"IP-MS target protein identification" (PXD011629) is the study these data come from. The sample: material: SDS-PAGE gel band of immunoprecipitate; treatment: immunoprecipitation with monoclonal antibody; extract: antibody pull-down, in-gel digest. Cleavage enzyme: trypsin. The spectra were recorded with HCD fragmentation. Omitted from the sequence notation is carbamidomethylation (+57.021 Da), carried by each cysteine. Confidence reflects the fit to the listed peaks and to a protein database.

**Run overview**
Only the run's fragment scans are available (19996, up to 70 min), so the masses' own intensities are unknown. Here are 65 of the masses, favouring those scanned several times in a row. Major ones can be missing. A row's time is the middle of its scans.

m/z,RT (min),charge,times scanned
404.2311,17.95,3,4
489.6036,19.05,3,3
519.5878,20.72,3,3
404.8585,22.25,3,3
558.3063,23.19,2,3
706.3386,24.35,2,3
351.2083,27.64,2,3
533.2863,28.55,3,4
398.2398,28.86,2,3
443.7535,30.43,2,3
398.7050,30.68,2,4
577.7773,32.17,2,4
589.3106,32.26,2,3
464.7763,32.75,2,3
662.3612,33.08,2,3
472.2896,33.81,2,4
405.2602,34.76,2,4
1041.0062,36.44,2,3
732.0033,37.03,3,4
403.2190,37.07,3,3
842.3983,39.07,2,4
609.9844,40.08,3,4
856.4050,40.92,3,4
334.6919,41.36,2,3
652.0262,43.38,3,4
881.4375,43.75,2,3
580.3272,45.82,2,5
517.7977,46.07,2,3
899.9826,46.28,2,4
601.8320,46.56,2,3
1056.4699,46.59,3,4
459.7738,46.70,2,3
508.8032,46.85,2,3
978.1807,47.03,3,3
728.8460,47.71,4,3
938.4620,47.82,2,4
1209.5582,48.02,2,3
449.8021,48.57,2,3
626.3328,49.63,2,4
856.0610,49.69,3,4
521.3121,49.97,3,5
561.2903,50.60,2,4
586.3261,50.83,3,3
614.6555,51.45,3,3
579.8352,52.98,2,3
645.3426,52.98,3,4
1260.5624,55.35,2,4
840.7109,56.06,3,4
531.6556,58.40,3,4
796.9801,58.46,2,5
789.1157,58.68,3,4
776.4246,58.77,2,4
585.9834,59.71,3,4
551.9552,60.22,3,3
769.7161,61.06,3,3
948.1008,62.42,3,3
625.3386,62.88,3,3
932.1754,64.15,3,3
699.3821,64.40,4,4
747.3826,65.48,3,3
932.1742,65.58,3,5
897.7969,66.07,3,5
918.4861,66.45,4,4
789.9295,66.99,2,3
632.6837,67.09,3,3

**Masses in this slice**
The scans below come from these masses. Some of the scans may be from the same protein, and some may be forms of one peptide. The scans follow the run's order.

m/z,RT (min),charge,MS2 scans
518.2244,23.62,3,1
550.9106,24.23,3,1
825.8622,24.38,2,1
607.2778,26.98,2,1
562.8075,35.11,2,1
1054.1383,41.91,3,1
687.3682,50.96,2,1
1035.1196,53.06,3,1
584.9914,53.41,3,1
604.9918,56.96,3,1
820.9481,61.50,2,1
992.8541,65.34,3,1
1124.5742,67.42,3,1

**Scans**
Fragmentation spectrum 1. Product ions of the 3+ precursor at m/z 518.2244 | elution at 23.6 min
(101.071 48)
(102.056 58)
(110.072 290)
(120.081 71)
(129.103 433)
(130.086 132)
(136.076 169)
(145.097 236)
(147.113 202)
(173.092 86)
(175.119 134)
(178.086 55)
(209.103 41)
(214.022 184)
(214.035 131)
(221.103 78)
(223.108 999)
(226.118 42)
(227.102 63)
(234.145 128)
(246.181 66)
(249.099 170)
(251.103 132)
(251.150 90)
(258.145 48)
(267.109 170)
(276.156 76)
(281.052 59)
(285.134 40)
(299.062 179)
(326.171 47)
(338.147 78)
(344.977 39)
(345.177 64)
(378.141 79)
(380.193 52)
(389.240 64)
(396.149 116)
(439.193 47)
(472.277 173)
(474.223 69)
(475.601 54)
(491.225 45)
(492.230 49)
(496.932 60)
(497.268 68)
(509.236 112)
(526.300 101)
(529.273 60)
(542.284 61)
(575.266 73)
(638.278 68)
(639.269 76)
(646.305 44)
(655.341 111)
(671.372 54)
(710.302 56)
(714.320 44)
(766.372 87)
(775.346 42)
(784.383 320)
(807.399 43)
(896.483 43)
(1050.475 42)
Explained peaks: y1 +K = 147.113, y2 +S = 234.145, y4 +EE = 492.230, y5 +M[+15.9949] = 639.269, y6 +A = 710.302, b2 +TA = 173.092, b4 +EH = 439.193, b6 +FQ = 714.320, y1-H2O = 129.103, y1-NH3 = 130.086, y3-H2O = 345.177, y4-H2O = 474.223, y5-CH4SO = 575.266, y6-CH4SO = 646.305, y7-CH4SO = 775.346, y9-CH4SO = 1050.475, a2 = 145.097, internal AEH = 338.147, immonium Q = 101.071, immonium E = 102.056, immonium H = 110.072, immonium F = 120.081
What it could be: {"TAEHFQEAM[+15.9949]EESK": 0.99}

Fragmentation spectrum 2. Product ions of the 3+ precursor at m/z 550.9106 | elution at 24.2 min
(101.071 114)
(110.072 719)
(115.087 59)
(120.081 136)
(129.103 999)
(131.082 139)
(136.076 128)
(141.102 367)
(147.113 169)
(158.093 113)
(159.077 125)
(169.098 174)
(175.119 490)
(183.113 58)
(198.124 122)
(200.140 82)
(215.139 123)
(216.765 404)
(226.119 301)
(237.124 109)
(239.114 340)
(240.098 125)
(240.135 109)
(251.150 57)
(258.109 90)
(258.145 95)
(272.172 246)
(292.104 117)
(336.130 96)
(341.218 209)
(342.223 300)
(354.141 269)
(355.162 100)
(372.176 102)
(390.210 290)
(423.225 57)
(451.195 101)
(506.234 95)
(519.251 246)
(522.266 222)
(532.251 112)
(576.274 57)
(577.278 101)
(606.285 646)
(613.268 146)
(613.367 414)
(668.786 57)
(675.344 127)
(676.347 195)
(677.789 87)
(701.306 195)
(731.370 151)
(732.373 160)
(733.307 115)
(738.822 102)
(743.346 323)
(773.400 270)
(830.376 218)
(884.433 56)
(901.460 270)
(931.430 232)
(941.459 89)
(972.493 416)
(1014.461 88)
Explained peaks: y1 +R = 175.119, y4 +AGS = 390.210, y5 +E = 519.251, y6 +S = 606.285, y7 +H = 743.346, y7++ = 372.176, y8 +S = 830.376, y9 +T = 931.430, y11++ +FM[+15.9949] = 613.268, y12++ +E = 677.789, b2 +AP = 169.098, y1-NH3 = 158.093, y10-CH4SO = 1014.461, y12-H2O++ = 668.786, y13-NH3++ = 733.307, a2 = 141.102, internal EAG-H2O = 240.098, internal EAG = 258.109, internal HSE-H2O = 336.130, internal HSE = 354.141, internal PQE = 355.162, immonium Q = 101.071, immonium H = 110.072, immonium F = 120.081
What it could be: {"APQEFM[+15.9949]TSHSEAGSR": 0.99}

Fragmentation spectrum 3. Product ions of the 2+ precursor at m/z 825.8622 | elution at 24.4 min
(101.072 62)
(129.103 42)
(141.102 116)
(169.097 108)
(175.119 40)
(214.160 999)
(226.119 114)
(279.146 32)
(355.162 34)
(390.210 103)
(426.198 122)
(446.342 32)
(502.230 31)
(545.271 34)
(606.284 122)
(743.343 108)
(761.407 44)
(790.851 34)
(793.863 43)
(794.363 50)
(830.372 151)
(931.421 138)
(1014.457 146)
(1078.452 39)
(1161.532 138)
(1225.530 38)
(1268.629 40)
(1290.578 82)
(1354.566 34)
The same neutral mass as scan 2, in a different charge state and at about the same time. The peaks in common include scan 2's b2, y1, y4, y6, y7, y8 and y9.
Explained peaks: y1 +R = 175.119, y4 +AGS = 390.210, y6 +SE = 606.284, y7 +H = 743.343, y8 +S = 830.372, y9 +T = 931.421, y10 +M[+15.9949] = 1078.452, y11 +F = 1225.530, y12 +E = 1354.566, b2 +AP = 169.097, b4 +QE = 426.198, y5-NH3 = 502.230, y10-CH4SO = 1014.457, y11-CH4SO = 1161.532, y12-CH4SO = 1290.578, b3-H2O = 279.146, a2 = 141.102, p-CH4SO++ = 793.863, internal PQE = 355.162, immonium Q = 101.072, p-CH4SO++ 13C = 794.363
What it could be: {"APQEFM[+15.9949]TSHSEAGSR": 0.99}

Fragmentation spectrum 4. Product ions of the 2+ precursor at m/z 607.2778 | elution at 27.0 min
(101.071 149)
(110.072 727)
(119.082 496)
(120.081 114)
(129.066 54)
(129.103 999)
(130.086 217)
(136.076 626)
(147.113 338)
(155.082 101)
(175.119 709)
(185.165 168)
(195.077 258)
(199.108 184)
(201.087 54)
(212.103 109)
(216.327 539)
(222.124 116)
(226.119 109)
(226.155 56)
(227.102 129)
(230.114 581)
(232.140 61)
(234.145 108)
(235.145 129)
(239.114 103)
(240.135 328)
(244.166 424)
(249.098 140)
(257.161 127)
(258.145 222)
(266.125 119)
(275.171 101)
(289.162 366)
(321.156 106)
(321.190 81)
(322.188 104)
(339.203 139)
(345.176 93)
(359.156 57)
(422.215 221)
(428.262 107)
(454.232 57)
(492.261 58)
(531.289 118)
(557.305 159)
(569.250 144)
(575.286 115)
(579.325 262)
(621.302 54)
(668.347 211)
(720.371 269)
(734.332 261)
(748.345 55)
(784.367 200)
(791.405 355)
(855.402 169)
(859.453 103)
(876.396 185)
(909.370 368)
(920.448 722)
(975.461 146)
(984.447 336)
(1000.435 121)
Explained peaks: y1 +R = 175.119, y4 +M[+15.9949]AV = 492.261, y5 +E = 621.302, y6 +Y = 784.367, y7 +A = 855.402, y8 +E = 984.447, b2 +TQ = 230.114, b3 +E = 359.156, y2-NH3 = 257.161, y4-CH4SO = 428.262, y5-CH4SO = 557.305, y6-CH4SO = 720.371, y7-CH4SO = 791.405, y8-CH4SO = 920.448, b2-H2O = 212.103, immonium Q = 101.071, immonium Y = 136.076
What it could be: {"TQEAYEM[+15.9949]AVR": 0.99}

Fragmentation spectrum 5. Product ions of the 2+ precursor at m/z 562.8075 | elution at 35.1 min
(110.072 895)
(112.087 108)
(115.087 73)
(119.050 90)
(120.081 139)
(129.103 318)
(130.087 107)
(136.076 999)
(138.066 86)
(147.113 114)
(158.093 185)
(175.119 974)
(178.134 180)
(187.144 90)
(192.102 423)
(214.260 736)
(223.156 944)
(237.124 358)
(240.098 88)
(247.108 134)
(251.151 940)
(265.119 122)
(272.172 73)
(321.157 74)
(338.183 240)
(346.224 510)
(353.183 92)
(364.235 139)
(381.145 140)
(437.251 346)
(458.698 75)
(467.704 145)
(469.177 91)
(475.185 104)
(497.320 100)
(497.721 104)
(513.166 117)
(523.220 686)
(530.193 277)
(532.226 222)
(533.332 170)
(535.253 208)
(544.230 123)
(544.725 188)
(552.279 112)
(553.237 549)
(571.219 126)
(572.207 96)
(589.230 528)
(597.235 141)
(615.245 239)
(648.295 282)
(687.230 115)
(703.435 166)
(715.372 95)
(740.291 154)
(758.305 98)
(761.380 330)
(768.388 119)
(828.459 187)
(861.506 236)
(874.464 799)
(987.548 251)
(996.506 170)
Explained peaks: y1 +R = 175.119, y6 = 648.295, y7 +I = 761.380, y8 +L = 874.464, y9 +L = 987.548, b2 +HL = 251.151, b3 +L = 364.235, y1-NH3 = 158.093, b3-H2O = 346.224, a2 = 223.156, immonium H = 110.072, immonium R-NH3 = 112.087
What it could be: {"HLLIGVS[+27.9949]SDR": 0.35, "HLLIGVSS[+27.9949]DR": 0.35, "HLIIGVS[+27.9949]SDR": 0.15}

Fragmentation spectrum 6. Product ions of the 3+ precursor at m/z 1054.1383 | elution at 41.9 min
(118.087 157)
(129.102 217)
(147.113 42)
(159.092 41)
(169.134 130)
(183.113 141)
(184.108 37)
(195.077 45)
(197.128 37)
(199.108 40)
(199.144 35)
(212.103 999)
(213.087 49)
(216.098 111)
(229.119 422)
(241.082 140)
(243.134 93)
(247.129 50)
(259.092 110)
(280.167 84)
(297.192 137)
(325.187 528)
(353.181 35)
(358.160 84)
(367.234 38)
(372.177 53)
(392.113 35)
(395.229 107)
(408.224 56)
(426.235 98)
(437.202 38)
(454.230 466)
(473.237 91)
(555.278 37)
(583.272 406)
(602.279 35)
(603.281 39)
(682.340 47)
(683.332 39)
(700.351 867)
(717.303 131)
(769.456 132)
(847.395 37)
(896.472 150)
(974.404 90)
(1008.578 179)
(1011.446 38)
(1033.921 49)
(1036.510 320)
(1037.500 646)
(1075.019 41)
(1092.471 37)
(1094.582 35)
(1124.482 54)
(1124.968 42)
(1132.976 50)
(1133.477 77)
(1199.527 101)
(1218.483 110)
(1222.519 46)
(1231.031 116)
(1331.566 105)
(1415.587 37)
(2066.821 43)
Explained peaks: none made
What it could be: no reliable match

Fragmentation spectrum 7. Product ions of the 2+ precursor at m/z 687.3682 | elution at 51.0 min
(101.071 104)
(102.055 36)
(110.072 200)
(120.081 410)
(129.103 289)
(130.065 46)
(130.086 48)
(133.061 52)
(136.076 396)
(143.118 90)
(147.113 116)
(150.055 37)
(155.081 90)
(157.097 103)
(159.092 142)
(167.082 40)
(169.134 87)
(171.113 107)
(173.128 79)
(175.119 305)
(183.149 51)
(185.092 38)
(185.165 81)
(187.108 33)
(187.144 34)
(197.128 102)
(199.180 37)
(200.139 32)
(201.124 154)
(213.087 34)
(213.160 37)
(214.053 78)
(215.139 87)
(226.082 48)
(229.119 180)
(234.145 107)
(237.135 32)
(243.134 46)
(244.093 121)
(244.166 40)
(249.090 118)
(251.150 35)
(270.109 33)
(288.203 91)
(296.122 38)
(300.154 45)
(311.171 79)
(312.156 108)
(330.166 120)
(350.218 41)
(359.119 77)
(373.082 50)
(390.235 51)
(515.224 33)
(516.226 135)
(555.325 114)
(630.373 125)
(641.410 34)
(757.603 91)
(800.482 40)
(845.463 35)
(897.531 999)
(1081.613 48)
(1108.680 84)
Explained peaks: y1 +R = 175.119, y2 +L = 288.203, y5 +GWV = 630.373, y7 +GL = 800.482, y8 +P = 897.531, b2 +VE = 229.119, b3 +T = 330.166, y10-CH4SO = 1081.613, b3-H2O = 312.156, a2 = 201.124, immonium E = 102.055, immonium W = 159.092
What it could be: {"VETM[+15.9949]PGLGWVLR": 0.99}

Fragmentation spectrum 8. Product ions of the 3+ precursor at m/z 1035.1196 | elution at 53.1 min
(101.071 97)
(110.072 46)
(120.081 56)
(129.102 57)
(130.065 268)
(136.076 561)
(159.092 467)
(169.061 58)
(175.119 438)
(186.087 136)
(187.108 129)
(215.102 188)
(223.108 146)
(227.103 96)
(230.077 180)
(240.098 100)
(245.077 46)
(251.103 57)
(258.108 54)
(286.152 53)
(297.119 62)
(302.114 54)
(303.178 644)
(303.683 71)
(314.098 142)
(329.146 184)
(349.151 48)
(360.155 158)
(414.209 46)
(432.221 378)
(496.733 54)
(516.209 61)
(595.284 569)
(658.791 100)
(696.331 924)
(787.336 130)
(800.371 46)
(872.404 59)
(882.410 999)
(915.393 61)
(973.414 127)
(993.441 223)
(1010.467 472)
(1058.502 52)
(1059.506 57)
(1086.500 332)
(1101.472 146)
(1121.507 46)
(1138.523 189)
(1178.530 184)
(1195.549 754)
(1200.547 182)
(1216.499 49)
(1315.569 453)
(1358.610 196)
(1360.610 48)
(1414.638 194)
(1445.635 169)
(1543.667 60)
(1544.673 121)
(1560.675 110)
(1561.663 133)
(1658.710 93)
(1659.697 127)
Explained peaks: y1 +R = 175.119, y2 +Q = 303.178, y3 +E = 432.221, y4 +Y = 595.284, y5 +T = 696.331, y6 +W = 882.410, y7 +Q = 1010.467, y8 +Q = 1138.523, y9 +G = 1195.549, y10 +Y = 1358.610, y11 +S = 1445.635, y12 +D = 1560.675, b2 +VD = 215.102, b4 +WD = 516.209, b6 +DR = 787.336, b7 +W = 973.414, b8 +I = 1086.500, b9 +N = 1200.547, b10 +D = 1315.569, b11 +V = 1414.638, b12 +E = 1543.667, b13 +D = 1658.710, y2-NH3 = 286.152, y3-H2O = 414.209, y7-NH3 = 993.441, y7-H2O++ = 496.733, y8-NH3 = 1121.507, y9-NH3 = 1178.530, a2 = 187.108, a8 = 1058.502, internal GQ = 186.087, internal SY-CO = 223.108, internal ND = 230.077, internal EQ-H2O = 240.098, internal ED = 245.077, internal SY = 251.103, internal EQ = 258.108, internal DW = 302.114, internal NDV = 329.146, internal YGQ = 349.151, immonium Q = 101.071, immonium Y = 136.076, immonium W = 159.092, a8 13C = 1059.506
What it could be: {"VDWDDRWINDVEDSYGQQWTYEQR": 0.99}

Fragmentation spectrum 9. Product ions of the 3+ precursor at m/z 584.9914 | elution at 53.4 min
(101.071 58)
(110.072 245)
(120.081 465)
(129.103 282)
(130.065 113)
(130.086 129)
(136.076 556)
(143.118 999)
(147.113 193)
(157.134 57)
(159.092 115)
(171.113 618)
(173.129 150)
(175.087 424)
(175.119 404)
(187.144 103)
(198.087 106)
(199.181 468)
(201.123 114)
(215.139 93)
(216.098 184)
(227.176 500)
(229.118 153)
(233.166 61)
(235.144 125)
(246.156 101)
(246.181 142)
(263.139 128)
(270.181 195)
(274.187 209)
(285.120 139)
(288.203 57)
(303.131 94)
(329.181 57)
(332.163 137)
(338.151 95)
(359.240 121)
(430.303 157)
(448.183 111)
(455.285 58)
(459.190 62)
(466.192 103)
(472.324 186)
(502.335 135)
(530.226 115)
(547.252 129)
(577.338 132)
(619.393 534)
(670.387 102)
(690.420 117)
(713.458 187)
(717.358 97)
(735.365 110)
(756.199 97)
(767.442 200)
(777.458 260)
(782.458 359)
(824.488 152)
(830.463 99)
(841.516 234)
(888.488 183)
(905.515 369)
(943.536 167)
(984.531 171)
Explained peaks: y1 +K = 147.113, y2 +V = 246.181, y4 +AI = 430.303, y5 +M[+15.9949] = 577.338, y6 +I = 690.420, y7 +S = 777.458, y8 +Q = 905.515, b2 +AV = 171.113, b3 +V = 270.181, b7 = 735.365, y1-H2O = 129.103, y1-NH3 = 130.086, y7-CH4SO = 713.458, y8-CH4SO = 841.516, y8-NH3 = 888.488, b7-H2O = 717.358, a2 = 143.118, internal SNT-H2O = 285.120, internal SNT = 303.131, internal NTI = 329.181, internal IM[+15.9949]A = 332.163, internal YSNT = 466.192, immonium Q = 101.071, immonium Y = 136.076
What it could be: {"AVVYSNTIQSIM[+15.9949]AIVK": 0.99}

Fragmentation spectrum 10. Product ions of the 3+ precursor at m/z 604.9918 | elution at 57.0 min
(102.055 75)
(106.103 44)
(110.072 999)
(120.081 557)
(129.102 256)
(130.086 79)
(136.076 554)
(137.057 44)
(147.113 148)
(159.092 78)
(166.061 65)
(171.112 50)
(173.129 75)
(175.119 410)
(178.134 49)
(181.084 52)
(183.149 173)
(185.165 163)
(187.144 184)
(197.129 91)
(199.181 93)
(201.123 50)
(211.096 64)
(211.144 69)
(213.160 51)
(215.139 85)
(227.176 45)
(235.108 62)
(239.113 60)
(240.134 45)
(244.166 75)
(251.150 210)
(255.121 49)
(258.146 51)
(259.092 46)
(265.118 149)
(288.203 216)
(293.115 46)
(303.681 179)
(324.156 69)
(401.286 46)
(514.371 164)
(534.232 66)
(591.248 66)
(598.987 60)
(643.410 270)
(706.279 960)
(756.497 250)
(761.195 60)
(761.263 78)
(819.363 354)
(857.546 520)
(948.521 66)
Explained peaks: y1 +R = 175.119, y2 +L = 288.203, y3 +L = 401.286, y4 +L = 514.371, y5 +E = 643.410, y6 +L = 756.497, y7 +T = 857.546, b4 = 534.232, b5 +G = 591.248, b6 +D = 706.279, b7 +I = 819.363, p-H2O+++ = 598.987, internal TL-CO = 187.144, internal TL-H2O = 197.129, internal LL-CO = 199.181, internal TL = 215.139, internal LL = 227.176, internal HT = 239.113, internal IH = 251.150, immonium E = 102.055, immonium H = 110.072, immonium F = 120.081
What it could be: {"DRFDGDIHTLELLLR": 0.99}

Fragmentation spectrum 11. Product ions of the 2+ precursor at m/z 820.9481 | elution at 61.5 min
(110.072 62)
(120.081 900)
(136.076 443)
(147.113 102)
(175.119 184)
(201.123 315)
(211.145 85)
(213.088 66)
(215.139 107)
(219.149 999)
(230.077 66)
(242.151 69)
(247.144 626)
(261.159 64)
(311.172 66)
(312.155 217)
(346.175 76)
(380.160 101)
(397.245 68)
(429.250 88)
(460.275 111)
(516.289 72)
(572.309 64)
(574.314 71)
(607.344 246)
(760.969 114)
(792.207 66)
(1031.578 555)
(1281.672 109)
Explained peaks: y1 +K = 147.113, y4 +LAE = 460.275, y5 +F = 607.344, y9 = 1031.578, y9++ = 516.289, y11 +SY = 1281.672, b2 +FV = 247.144, b4-H2O = 429.250, a2 = 219.149, internal LS = 201.123, internal PD = 213.088, internal IF = 261.159, internal PDV = 312.155, internal PDVIF = 572.309, immonium F = 120.081, immonium Y = 136.076
What it could be: {"FVLSYPDVIFLAEK": 0.90}

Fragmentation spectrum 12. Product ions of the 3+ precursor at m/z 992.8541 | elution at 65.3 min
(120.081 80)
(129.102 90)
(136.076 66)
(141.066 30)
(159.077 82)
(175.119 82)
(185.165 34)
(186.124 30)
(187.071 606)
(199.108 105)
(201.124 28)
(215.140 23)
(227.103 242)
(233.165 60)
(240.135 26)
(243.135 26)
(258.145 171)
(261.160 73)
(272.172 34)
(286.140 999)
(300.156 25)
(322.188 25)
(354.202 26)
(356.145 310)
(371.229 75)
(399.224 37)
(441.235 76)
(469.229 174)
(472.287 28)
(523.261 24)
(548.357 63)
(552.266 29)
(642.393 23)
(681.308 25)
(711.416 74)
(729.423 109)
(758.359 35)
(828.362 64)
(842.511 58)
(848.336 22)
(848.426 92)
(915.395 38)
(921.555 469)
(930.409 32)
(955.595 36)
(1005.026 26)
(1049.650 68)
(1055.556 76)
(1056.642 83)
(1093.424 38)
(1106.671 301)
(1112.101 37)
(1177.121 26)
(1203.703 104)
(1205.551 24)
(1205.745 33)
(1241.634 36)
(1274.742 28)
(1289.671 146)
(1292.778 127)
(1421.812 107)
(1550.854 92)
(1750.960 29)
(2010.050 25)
Explained peaks: y1 +R = 175.119, y2 +F = 322.188, y4 +LI = 548.357, y5 +Y = 711.416, y7 +PL = 921.555, y8 +K = 1049.650, y9 +G = 1106.671, y10 +V = 1205.745, y11 +S = 1292.778, y12 +E = 1421.812, y13 +E = 1550.854, y15 +SL = 1750.960, y17++ +EE = 1005.026, y18++ +T = 1055.556, y19++ +I = 1112.101, y22++ +PEE = 1289.671, b2 +GE = 187.071, b3 +V = 286.140, b4 +L = 399.224, a2 = 159.077, a3 = 258.145, a4 = 371.229, internal GK = 186.124, internal PE-CO = 199.108, internal SL = 201.124, internal IT = 215.140, internal PE = 227.103, internal IF-CO = 233.165, internal EI = 243.135, internal IF = 261.160, internal PEE = 356.145, internal LPEE = 469.229, immonium F = 120.081, immonium Y = 136.076
What it could be: {"GEVLPEEITEESLEESVGKPLYLIFR": 0.99}

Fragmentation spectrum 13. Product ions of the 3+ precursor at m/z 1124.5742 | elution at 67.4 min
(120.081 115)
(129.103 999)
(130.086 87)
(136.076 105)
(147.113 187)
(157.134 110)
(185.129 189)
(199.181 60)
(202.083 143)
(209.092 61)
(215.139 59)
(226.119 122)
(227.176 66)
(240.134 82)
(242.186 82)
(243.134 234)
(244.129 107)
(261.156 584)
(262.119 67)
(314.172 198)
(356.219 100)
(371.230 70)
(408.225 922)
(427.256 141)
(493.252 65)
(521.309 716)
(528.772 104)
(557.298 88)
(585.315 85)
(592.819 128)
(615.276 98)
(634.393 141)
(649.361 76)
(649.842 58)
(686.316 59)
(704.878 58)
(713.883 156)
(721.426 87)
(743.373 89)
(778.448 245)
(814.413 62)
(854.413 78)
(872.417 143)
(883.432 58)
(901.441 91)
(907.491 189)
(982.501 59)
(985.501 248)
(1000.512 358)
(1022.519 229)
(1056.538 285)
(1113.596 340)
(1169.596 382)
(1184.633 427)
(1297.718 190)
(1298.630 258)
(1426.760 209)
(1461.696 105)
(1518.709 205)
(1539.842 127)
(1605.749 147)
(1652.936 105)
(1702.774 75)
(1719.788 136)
Explained peaks: y1 +K = 147.113, y2 +N = 261.156, y3 +F = 408.225, y4 +I = 521.309, y5 +I = 634.393, y6 +S = 721.426, y7 +G = 778.448, y8 +E = 907.491, y9 +D = 1022.519, y10 +F = 1169.596, y11 +E = 1298.630, y12 +Y = 1461.696, y13 +G = 1518.709, y14 +S = 1605.749, y15 +N = 1719.788, b7 = 743.373, b8 +A = 814.413, b9 +S = 901.441, b10 +V = 1000.512, b11 +I = 1113.596, b11++ = 557.298, b12 +A = 1184.633, b12++ = 592.819, b13 +L = 1297.718, b13++ = 649.361, b14 +E = 1426.760, b14++ = 713.883, b15 +L = 1539.842, b16 +L = 1652.936, y1-H2O = 129.103, y1-NH3 = 130.086, y2-NH3 = 244.129, y15-NH3 = 1702.774, b9-H2O = 883.432, b10-H2O = 982.501, b14-H2O++ = 704.878, internal IA-CO = 157.134, internal IA = 185.129, internal LL-CO = 199.181, internal NS = 202.083, internal LE-CO = 215.139, internal LL = 227.176, internal LE = 243.134, internal FN = 262.119, internal ALE = 314.172, internal LEL = 356.219, internal ASVI = 371.230, internal IALE = 427.256, internal PPTFGD = 615.276, immonium F = 120.081, immonium Y = 136.076
What it could be: {"KPPTFGDASVIALELLNSGYEFDEGSIIFNK": 0.99}

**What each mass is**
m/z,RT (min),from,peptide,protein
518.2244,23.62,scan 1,TAEHFQEAM[+15.9949]EESK,SDF4
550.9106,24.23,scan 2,APQEFM[+15.9949]TSHSEAGSR,ADPGK
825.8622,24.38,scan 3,APQEFM[+15.9949]TSHSEAGSR,ADPGK
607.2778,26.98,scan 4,TQEAYEM[+15.9949]AVR,TRUB2
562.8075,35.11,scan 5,HLLIGVS[+27.9949]SDR (site uncertain),ATP5F1C
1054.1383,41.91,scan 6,unassigned,-
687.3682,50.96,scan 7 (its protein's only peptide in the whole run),VETM[+15.9949]PGLGWVLR,POMGNT1 (rests on one peptide)
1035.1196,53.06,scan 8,VDWDDRWINDVEDSYGQQWTYEQR,ATP1A1
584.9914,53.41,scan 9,AVVYSNTIQSIM[+15.9949]AIVK,GNAI2
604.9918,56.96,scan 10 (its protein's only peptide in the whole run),DRFDGDIHTLELLLR,ADCK5 (rests on one peptide)
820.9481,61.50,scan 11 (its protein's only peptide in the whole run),FVLSYPDVIFLAEK,MTERF1 (rests on one peptide)
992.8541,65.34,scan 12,GEVLPEEITEESLEESVGKPLYLIFR,INTS3
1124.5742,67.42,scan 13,KPPTFGDASVIALELLNSGYEFDEGSIIFNK,ATP5F1C

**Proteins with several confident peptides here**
- Scans 5 and 13: 2 peptides of ATP synthase F(1) complex subunit gamma, mitochondrial (ATP5F1C, P36542, Homo sapiens). These scans cover residues 91-100 and 159-189 of its 298 residues.